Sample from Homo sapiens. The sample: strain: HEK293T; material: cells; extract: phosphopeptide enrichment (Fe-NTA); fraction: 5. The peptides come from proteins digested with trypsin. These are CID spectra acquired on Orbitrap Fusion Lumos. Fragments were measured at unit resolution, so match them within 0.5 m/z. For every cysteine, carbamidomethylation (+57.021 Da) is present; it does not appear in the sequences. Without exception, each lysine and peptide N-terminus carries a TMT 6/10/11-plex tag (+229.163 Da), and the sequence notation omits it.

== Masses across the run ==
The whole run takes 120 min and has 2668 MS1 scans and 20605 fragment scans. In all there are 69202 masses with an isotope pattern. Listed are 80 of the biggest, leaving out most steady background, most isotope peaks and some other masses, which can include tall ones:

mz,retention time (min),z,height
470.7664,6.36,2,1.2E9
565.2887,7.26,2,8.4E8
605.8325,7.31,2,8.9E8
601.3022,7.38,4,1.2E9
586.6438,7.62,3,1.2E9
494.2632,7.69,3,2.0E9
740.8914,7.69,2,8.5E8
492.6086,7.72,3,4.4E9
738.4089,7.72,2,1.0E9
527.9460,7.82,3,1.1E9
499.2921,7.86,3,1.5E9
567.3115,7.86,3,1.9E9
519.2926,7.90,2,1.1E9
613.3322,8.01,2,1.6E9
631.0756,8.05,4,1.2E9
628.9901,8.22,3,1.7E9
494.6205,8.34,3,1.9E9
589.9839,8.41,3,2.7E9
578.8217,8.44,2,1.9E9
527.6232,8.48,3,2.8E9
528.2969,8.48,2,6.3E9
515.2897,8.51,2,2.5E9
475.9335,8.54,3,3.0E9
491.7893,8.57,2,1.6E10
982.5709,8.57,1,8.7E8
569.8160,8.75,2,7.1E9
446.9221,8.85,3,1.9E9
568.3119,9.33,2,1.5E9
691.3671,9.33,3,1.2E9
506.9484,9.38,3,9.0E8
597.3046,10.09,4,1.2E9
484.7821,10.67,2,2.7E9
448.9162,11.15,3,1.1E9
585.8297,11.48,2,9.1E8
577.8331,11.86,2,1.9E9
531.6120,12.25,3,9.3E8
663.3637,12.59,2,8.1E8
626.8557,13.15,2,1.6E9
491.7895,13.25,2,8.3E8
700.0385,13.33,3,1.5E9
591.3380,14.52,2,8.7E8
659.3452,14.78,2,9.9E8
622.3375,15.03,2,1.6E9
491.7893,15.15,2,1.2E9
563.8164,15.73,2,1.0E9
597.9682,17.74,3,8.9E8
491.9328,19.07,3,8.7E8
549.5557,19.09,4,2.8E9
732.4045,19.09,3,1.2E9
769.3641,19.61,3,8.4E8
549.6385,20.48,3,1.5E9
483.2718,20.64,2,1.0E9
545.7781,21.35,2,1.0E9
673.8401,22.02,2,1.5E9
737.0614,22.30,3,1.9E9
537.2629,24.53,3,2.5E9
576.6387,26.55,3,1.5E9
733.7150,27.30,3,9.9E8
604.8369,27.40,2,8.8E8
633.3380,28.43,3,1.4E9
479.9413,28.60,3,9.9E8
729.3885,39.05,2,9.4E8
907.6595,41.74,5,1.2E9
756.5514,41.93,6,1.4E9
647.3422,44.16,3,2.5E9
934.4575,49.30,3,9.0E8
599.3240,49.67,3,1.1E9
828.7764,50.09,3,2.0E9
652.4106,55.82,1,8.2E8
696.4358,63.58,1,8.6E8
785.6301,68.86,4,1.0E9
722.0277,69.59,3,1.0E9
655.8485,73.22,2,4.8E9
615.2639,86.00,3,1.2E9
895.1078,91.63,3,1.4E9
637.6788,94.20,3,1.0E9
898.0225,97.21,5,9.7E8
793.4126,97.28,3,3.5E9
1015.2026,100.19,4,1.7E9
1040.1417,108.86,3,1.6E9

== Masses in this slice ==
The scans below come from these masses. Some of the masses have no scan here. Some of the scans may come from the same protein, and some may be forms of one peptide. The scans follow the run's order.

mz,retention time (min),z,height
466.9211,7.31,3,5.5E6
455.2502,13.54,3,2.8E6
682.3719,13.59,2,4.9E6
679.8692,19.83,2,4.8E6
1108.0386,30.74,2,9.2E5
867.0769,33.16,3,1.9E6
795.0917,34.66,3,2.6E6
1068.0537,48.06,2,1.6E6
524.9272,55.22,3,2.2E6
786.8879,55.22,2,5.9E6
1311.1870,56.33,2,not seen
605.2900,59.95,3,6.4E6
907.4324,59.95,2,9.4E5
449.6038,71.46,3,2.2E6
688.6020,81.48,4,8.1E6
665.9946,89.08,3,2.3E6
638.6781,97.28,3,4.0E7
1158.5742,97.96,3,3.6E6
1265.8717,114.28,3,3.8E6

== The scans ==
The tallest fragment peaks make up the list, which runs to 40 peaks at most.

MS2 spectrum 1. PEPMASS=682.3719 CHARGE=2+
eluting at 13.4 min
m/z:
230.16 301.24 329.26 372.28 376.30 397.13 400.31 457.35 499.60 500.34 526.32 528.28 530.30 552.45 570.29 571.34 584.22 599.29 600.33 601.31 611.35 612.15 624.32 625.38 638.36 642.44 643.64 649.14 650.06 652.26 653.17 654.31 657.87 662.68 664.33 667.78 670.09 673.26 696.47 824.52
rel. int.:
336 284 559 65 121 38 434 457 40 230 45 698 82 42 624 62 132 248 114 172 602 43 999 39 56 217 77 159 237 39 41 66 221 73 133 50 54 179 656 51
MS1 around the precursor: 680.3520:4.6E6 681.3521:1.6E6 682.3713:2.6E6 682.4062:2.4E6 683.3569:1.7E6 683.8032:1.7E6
Rank 1: AGPAT[Phospho]SPPK, 50%; AGPATS[Phospho]PPK, 45%
Source protein: Nucleolar pre-ribosomal-associated protein 1 (URB1, O60287)
Ion assignments (first sequence): 301.24 = b1, 329.26 = y4 2+, 376.30 = y1, 526.32 = b4, 552.45 = y3-H2O, 570.29 = y3, 571.34 = y3 M+1, 673.26 = precursor-H2O 2+, 696.47 = b6-H3PO4

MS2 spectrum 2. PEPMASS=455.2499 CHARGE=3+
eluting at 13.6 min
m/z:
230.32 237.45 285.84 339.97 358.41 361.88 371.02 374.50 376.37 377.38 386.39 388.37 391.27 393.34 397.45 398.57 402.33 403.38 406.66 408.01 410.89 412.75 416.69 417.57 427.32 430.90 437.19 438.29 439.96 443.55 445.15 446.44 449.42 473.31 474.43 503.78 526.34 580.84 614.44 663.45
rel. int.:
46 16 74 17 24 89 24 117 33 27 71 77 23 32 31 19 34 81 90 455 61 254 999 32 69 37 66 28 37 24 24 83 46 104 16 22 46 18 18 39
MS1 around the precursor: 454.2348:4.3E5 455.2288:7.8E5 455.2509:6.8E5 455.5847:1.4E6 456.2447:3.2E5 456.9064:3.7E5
Rank 1: AGPATS[Phospho]PPK, 75%; AGPAT[Phospho]SPPK, 25%
Source protein: Nucleolar pre-ribosomal-associated protein 1 (URB1, O60287)
Ion assignments (first sequence): 376.37 = y1, 406.66 = y6-H3PO4 2+, 427.32 = a3, 446.44 = b7 2+ or y6-H2O 2+, 473.31 = y2, 474.43 = y2 M+1, 503.78 = y7 2+, 526.34 = b4

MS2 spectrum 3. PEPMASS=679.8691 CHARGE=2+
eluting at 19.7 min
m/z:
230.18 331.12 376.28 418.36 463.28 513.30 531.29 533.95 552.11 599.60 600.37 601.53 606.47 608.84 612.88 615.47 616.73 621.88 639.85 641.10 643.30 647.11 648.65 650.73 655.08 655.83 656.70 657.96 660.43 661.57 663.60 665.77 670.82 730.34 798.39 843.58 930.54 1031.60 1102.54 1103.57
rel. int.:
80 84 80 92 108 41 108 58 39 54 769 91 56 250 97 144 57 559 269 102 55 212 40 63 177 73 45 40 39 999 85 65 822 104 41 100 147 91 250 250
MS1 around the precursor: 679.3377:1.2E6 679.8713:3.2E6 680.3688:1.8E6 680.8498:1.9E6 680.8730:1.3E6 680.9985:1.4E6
Rank 1: TSLS[Phospho]PTSK, 98%
Source protein: EH domain-binding protein 1 (EHBP1, Q8NDI1)
Ion assignments: 331.12 = b1, 376.28 = y1, 418.36 = b2, 463.28 = y2, 513.30 = b3-H2O, 531.29 = b3, 600.37 = b4-H3PO4, 601.53 = b4-H3PO4 M+1, 643.30 = y4-H2O, 661.57 = y4, 670.82 = precursor-H2O 2+, 730.34 = y5-H3PO4, 798.39 = b6-H3PO4, 843.58 = y6-H3PO4, 930.54 = y7-H3PO4

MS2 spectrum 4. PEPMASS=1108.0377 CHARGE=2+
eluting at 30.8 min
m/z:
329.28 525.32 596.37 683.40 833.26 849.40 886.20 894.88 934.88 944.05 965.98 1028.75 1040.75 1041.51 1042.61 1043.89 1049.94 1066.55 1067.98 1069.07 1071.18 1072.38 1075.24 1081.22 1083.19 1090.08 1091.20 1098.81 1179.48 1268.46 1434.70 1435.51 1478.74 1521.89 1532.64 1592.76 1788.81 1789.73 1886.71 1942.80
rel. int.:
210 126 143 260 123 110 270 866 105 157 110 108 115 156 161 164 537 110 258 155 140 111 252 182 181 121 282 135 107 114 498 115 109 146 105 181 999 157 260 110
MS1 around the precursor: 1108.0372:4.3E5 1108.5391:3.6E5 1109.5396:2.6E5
Rank 1: VPVASPS[Phospho]AHNISSSGGAPDR, 40%; VPVASPSAHNISSS[Phospho]GGAPDR, 15%; VPVASPSAHNISS[Phospho]SGGAPDR, 15%; VPVASPSAHNIS[Phospho]SSGGAPDR, 15%
Source protein: Serine/threonine-protein kinase MARK2 (MARK2, Q7KZI7)
Ion assignments (first sequence): 329.28 = b1, 525.32 = b3, 596.37 = b4, 683.40 = b5, 833.26 = y9, 849.40 = b7-H3PO4, 894.88 = y19-H3PO4 2+, 934.88 = y19-H2O 2+, 944.05 = y19 2+, 1098.81 = precursor-H2O 2+, 1179.48 = y12-H2O, 1268.46 = y13, 1434.70 = y15-H3PO4, 1532.64 = y15, 1592.76 = y17-H3PO4, 1788.81 = y19-H3PO4, 1789.73 = y18, 1886.71 = y19

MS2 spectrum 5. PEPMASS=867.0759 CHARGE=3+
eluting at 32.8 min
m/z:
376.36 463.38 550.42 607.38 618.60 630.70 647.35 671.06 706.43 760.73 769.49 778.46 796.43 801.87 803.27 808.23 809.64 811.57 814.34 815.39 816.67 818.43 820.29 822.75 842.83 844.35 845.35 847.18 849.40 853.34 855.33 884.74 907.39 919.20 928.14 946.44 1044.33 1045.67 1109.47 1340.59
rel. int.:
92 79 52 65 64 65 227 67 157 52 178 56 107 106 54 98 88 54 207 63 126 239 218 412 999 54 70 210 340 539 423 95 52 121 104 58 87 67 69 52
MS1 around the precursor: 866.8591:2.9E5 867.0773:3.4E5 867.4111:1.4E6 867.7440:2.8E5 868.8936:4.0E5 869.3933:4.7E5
Rank 1: TYLVNSSDSGSSQTES[Phospho]PSSK, 98%
Source protein: KATNB1-like protein 1 (KATNBL1, Q9H079)
Ion assignments: 376.36 = y1, 463.38 = y2, 550.42 = y3, 607.38 = b3, 647.35 = y4, 671.06 = b11 2+, 706.43 = b4, 769.49 = b13-H2O 2+, 778.46 = b13 2+, 796.43 = y5-H2O, 814.34 = y5, 815.39 = y5 M+1, 820.29 = b5, 845.35 = y6-H3PO4, 847.18 = y14 2+, 907.39 = b6, 928.14 = b16-H3PO4 2+, 946.44 = y7-H3PO4, 1044.33 = y7, 1109.47 = b8, 1340.59 = b11

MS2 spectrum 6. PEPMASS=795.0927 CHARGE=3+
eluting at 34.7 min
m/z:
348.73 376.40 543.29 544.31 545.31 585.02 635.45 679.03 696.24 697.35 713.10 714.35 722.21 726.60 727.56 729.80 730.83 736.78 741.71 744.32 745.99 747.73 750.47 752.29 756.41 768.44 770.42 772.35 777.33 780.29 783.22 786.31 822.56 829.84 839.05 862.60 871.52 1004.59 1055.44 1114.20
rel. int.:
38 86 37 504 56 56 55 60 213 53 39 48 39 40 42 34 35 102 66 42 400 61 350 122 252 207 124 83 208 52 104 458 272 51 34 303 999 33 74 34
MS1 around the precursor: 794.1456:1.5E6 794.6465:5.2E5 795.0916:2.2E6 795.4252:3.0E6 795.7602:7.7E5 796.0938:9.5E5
Rank 1: ESRPGLVTVTSSQST[Phospho]PAK, 95%
Source protein: Denticleless protein homolog (DTL, Q9NZJ0)
Ion assignments: 376.40 = y1, 544.31 = y3, 545.31 = y3 M+1, 585.02 = b9 2+, 635.45 = b10 2+, 679.03 = b11 2+, 714.35 = y5-H3PO4, 756.41 = b5, 777.33 = b13-H2O 2+, 786.31 = b13 2+, 871.52 = b15-H3PO4 2+

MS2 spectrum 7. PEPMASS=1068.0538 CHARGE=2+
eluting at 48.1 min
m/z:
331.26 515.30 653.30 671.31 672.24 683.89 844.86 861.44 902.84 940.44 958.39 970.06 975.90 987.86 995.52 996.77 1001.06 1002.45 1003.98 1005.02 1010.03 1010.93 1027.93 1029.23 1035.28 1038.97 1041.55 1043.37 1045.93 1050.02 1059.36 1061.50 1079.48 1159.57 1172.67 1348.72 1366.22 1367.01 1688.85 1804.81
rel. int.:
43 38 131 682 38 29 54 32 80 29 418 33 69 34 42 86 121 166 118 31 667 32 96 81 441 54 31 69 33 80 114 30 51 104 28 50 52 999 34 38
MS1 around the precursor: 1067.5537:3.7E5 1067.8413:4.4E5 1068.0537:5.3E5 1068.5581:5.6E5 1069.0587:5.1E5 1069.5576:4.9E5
Rank 1: TPSSS[Phospho]PPITPPASETK, 75%; TPSS[Phospho]SPPITPPASETK, 10%; other, 15%
Source protein: Denticleless protein homolog (DTL, Q9NZJ0)
Ion assignments (first sequence): 331.26 = b1, 515.30 = b3, 671.31 = b5-H3PO4, 672.24 = b5-H3PO4 M+1, 683.89 = y11 2+, 861.44 = y6, 902.84 = y15 2+, 940.44 = y7-H2O, 958.39 = y7, 1041.55 = y8-H2O, 1079.48 = b9-H3PO4, 1159.57 = b9-H2O, 1172.67 = y9, 1348.72 = y11-H2O, 1367.01 = y11, 1804.81 = y15

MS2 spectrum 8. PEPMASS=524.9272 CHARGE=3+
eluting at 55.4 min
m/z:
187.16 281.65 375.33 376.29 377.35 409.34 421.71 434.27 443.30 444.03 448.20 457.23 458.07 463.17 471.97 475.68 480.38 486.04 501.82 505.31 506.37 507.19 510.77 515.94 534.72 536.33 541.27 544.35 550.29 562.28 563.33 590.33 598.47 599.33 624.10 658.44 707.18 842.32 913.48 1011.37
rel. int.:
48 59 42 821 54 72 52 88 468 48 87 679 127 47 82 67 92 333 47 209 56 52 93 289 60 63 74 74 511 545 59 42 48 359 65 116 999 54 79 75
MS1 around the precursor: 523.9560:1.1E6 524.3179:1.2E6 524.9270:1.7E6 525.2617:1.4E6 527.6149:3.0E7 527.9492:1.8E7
Rank 1: LWEDS[Phospho]AGEK, 99%
Source protein: Protein polybromo-1 (PBRM1, Q86U86)
Ion assignments: 281.65 = y3 2+, 376.29 = y1, 377.35 = y1 M+1, 409.34 = y6-H3PO4 2+, 421.71 = b5-H3PO4 2+, 457.23 = b6-H3PO4 2+, 486.04 = b7-H3PO4 2+, 505.31 = y2, 534.72 = b7 2+, 544.35 = y3-H2O, 550.29 = b8-H3PO4 2+, 562.28 = y3, 563.33 = y3 M+1, 590.33 = b8-H2O 2+, 599.33 = b8 2+, 658.44 = b3, 842.32 = b5-H3PO4, 913.48 = b6-H3PO4, 1011.37 = b6

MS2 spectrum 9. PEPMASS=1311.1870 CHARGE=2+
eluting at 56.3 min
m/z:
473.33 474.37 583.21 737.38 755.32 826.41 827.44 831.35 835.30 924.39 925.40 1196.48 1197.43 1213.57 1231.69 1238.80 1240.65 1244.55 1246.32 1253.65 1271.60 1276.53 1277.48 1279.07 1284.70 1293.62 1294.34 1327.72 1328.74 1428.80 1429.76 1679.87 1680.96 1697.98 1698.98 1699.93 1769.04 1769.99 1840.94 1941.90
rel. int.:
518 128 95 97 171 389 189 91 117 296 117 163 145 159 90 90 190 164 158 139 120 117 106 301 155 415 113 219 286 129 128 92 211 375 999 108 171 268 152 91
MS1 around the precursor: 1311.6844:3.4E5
Rank 1: AAS[Phospho]AATAAPTATPAAQESGTIPK, 85%; AASAAT[Phospho]AAPTATPAAQESGTIPK, 5%
Source protein: Alkyldihydroxyacetonephosphate synthase, peroxisomal (AGPS, O00116)
Ion assignments (first sequence): 473.33 = y2, 474.37 = y2 M+1, 583.21 = b5-H3PO4, 755.32 = b7-H3PO4, 826.41 = b8-H3PO4, 827.44 = b8-H3PO4 M+1, 835.30 = b7-H2O, 924.39 = b8, 925.40 = b8 M+1, 1213.57 = y10-NH3, 1276.53 = b12-H2O, 1277.48 = b12-H2O M+1, 1293.62 = b13-H3PO4, 1327.72 = y11, 1428.80 = y12, 1429.76 = y12 M+1, 1679.87 = y15-H2O, 1680.96 = y15-NH3, 1697.98 = y15, 1769.04 = y16

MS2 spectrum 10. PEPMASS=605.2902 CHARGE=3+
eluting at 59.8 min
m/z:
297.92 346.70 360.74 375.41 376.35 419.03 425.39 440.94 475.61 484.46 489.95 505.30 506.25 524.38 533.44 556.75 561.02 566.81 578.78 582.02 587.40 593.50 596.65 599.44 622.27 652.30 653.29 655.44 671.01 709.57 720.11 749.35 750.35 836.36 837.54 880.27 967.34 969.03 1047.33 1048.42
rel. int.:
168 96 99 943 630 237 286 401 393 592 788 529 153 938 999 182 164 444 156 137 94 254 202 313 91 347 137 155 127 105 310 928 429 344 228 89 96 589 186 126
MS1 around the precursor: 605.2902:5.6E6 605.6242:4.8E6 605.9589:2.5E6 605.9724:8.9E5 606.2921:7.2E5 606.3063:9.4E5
Rank 1: S[Phospho]WHEESPFEK, 99%
Source protein: Dual specificity protein phosphatase 16 (DUSP16, Q9BY84)
Ion assignments: 360.74 = b3 2+, 419.03 = y5 2+, 425.39 = b4 2+, 440.94 = b5-H3PO4 2+, 484.46 = b6-H3PO4 2+, 489.95 = b5 2+, 505.30 = y2, 506.25 = y2 M+1, 524.38 = b6-H2O 2+, 533.44 = b6 2+, 582.02 = b7 2+, 599.44 = precursor-H2O 3+, 622.27 = b3-H3PO4, 652.30 = y3, 653.29 = y3 M+1, 655.44 = b8 2+, 671.01 = b9-H3PO4 2+, 709.57 = y9 2+, 720.11 = b9 2+ or b3, 749.35 = y4, 750.35 = y4 M+1, 836.36 = y5, 837.54 = y5 M+1, 880.27 = b5-H3PO4, 967.34 = b6-H3PO4, 1047.33 = b6-H2O, 1048.42 = b6-H2O M+1

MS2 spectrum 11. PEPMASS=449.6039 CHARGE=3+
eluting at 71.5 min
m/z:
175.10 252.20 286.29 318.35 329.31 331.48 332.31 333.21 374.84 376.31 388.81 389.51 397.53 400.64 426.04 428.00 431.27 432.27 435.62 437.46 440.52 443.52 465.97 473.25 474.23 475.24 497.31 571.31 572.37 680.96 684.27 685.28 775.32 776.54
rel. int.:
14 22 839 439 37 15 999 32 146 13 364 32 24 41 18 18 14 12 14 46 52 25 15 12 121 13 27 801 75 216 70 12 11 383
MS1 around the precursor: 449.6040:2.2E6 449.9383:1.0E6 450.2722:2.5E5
Rank 1: VPAS[Dehydrated]PLPGLER, 85%; other, 15%
Source protein: Serine/threonine-protein kinase MARK2 (MARK2, Q7KZI7)
Ion assignments: 286.29 = y5 2+, 329.31 = b1, 332.31 = b5 2+, 388.81 = b6 2+, 437.46 = b7 2+, 474.23 = y4, 475.24 = y4 M+1, 497.31 = b3, 571.31 = y5, 572.37 = y5 M+1, 684.27 = y6, 685.28 = y6 M+1, 776.54 = b6

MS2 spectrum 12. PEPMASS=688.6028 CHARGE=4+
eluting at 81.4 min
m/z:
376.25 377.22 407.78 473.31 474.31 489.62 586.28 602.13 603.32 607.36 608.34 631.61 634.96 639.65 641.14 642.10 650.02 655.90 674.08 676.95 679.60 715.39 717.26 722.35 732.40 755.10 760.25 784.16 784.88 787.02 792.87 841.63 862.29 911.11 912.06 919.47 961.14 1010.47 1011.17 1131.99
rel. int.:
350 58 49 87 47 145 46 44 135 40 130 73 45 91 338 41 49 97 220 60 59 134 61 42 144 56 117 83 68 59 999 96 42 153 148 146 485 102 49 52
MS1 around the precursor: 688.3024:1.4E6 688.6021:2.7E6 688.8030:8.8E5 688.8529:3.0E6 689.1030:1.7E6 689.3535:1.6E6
Rank 1: TVS[Phospho]PGSVS[Phospho]PIHGQGQVVENLK, 60%; TVS[Phospho]PGS[Phospho]VSPIHGQGQVVENLK, 15%; TVSPGS[Phospho]VS[Phospho]PIHGQGQVVENLK, 10%; other, 15%
Source protein: Intersectin-2 (ITSN2, Q9NZM3)
Ion assignments (first sequence): 376.25 = y1, 377.22 = y1 M+1, 489.62 = y2, 586.28 = y3-NH3, 603.32 = y3, 715.39 = y4-NH3, 717.26 = b11-H2O 2+, 732.40 = y4, 755.10 = b12 2+, 862.29 = b15-H3PO4 2+, 919.47 = b7-H2O, 961.14 = b16 2+, 1010.47 = b17 2+, 1131.99 = b19 2+

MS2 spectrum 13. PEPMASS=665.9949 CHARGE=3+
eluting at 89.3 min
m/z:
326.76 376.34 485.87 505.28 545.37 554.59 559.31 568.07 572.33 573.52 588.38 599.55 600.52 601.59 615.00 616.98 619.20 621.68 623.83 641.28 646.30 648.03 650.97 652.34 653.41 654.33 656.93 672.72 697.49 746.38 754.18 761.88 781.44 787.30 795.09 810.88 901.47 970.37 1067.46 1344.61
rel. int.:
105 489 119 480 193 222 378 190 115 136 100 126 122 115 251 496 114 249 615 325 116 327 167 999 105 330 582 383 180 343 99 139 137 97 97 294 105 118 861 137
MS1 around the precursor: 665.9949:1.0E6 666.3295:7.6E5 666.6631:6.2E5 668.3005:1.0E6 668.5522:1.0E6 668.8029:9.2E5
Rank 1: ELTVDNS[Phospho]FEFEK, 99%
Source protein: Probable ribosome biogenesis protein RLP24 (RSL24D1, Q9UHA3)
Ion assignments: 326.76 = y3 2+, 376.34 = y1, 485.87 = b7-H3PO4 2+, 505.28 = y2, 545.37 = a3, 559.31 = b8-H3PO4 2+, 599.55 = b8-H2O 2+, 623.83 = b9-H3PO4 2+, 652.34 = y3, 653.41 = y3 M+1, 672.72 = b9 2+, 697.49 = b10-H3PO4 2+, 746.38 = b10 2+, 761.88 = b11-H3PO4 2+, 781.44 = y4, 901.47 = b6, 1344.61 = b9

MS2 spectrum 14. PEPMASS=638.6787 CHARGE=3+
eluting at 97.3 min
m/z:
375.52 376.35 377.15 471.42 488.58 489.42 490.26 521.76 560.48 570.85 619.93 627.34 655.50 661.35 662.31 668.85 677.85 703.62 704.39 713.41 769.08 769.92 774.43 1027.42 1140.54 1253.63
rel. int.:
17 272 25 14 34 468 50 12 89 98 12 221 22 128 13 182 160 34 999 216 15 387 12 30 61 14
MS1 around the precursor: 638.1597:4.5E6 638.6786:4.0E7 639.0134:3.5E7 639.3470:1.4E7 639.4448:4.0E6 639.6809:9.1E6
Rank 1: GSIS[Phospho]EDELITAIK, 55%; GS[Phospho]ISEDELITAIK, 40%
Source protein: Reticulon-1 (RTN1, Q16799)
Ion assignments (first sequence): 376.35 = y1, 377.15 = y1 M+1, 471.42 = y2-H2O, 489.42 = y2, 490.26 = y2 M+1, 560.48 = y3, 570.85 = b8 2+, 627.34 = b9 2+, 661.35 = y4, 662.31 = y4 M+1, 668.85 = b10-H2O 2+, 677.85 = b10 2+, 704.39 = b11-H2O 2+, 713.41 = b11 2+, 769.92 = b12 2+, 1027.42 = b7, 1140.54 = b8, 1253.63 = b9

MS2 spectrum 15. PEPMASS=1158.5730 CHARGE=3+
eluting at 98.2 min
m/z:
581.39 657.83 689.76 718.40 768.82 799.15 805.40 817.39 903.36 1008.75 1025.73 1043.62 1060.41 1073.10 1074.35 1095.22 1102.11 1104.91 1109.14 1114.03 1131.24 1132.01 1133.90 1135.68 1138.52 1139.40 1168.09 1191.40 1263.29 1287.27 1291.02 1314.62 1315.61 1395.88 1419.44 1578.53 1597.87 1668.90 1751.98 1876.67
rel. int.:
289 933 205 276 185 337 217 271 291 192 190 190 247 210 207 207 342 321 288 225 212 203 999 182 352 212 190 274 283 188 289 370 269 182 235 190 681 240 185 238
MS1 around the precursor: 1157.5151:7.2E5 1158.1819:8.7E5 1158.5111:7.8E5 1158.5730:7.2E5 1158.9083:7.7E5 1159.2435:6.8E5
Rank 1: SSSSQTLTQFDS[Phospho]NIAPADPDTAIVHPVPIR, 50%; SSSSQT[Phospho]LTQFDSNIAPADPDTAIVHPVPIR, 20%; SSSSQTLT[Phospho]QFDSNIAPADPDTAIVHPVPIR, 15%
Source protein: RalBP1-associated Eps domain-containing protein 1 (REPS1, Q96D71)
Ion assignments (first sequence): 581.39 = y5, 657.83 = y12 2+, 718.40 = y6, 799.15 = y15 2+, 817.39 = y7, 903.36 = b7-NH3 or b14 2+, 1114.03 = y21-H3PO4 2+, 1314.62 = y12, 1315.61 = y12 M+1, 1578.53 = b12, 1597.87 = y15, 1668.90 = y16, 1876.67 = b15

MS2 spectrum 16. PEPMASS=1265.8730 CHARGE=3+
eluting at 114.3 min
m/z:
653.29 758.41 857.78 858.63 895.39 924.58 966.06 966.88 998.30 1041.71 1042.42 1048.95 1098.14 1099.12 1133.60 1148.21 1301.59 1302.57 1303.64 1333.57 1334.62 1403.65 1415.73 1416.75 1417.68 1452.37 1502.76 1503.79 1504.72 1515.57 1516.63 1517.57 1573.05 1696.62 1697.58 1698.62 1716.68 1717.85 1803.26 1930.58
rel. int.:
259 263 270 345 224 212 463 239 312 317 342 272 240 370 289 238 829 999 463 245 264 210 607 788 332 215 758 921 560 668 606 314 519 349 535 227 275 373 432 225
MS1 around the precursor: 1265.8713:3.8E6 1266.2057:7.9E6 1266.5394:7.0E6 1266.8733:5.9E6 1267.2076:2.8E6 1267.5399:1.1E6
Rank 1: YEEGES[Phospho]EAES[Phospho]ITSFMDVSNPFYQLYDTVR, 55%; Y[Phospho]EEGESEAES[Phospho]ITSFMDVSNPFYQLYDTVR, 20%; YEEGES[Phospho]EAESIT[Phospho]SFMDVSNPFYQLYDTVR, 5%; other, 20%
Source protein: Protein polybromo-1 (PBRM1, Q86U86), if the peptide is right
Ion assignments (first sequence): 653.29 = y5, 758.41 = b11-H3PO4 2+, 857.78 = b12 2+, 924.58 = y15 2+, 966.06 = b14-H2O 2+, 998.30 = y16 2+, 1041.71 = y17 2+, 1048.95 = b16-H3PO4 2+, 1098.14 = b16 2+, 1133.60 = b7, 1301.59 = y10, 1333.57 = b9, 1415.73 = y11, 1502.76 = y12, 1515.57 = b23 2+ or b11-H3PO4, 1573.05 = y26 2+, 1696.62 = b12-H2O, 1716.68 = y14

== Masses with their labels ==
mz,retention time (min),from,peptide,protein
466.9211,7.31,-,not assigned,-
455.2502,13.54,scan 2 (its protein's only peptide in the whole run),AGPATS[Phospho]PPK (site uncertain),URB1 (rests on one peptide)
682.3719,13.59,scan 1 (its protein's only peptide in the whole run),AGPAT[Phospho]SPPK (site uncertain),URB1 (rests on one peptide)
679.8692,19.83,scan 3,TSLS[Phospho]PTSK,EHBP1
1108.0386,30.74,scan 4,VPVASPS[Phospho]AHNISSSGGAPDR (site uncertain),MARK2
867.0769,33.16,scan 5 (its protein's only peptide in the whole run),TYLVNSSDSGSSQTES[Phospho]PSSK,KATNBL1 (rests on one peptide)
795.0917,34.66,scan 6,ESRPGLVTVTSSQST[Phospho]PAK,DTL
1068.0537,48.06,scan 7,TPSSS[Phospho]PPITPPASETK (site uncertain),DTL
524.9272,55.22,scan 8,LWEDS[Phospho]AGEK,PBRM1
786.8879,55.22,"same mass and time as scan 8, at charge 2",LWEDS[Phospho]AGEK,PBRM1
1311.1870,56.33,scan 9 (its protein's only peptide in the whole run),AAS[Phospho]AATAAPTATPAAQESGTIPK (site uncertain),AGPS (rests on one peptide)
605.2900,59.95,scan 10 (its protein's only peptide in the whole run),S[Phospho]WHEESPFEK,DUSP16 (rests on one peptide)
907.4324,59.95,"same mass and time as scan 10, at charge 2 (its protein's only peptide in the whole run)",S[Phospho]WHEESPFEK,DUSP16 (rests on one peptide)
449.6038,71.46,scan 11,VPAS[Dehydrated]PLPGLER,MARK2
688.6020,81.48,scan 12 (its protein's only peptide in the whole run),TVS[Phospho]PGSVS[Phospho]PIHGQGQVVENLK (site uncertain),ITSN2 (rests on one peptide)
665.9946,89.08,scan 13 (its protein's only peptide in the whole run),ELTVDNS[Phospho]FEFEK,RSL24D1 (rests on one peptide)
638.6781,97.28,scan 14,GSIS[Phospho]EDELITAIK (site uncertain),RTN1
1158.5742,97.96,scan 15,SSSSQTLTQFDS[Phospho]NIAPADPDTAIVHPVPIR (site uncertain),REPS1
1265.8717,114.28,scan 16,YEEGES[Phospho]EAES[Phospho]ITSFMDVSNPFYQLYDTVR (uncertain),"PBRM1, if the peptide is right"

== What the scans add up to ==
- Scans 4 and 11: 2 peptides of Serine/threonine-protein kinase MARK2 (MARK2, Q7KZI7). These scans cover residues 453-463 and 565-584 of its 788 residues.
- Scans 6 and 7: 2 peptides of Denticleless protein homolog (DTL, Q9NZJ0). These scans cover residues 415-432 and 508-523 of its 730 residues.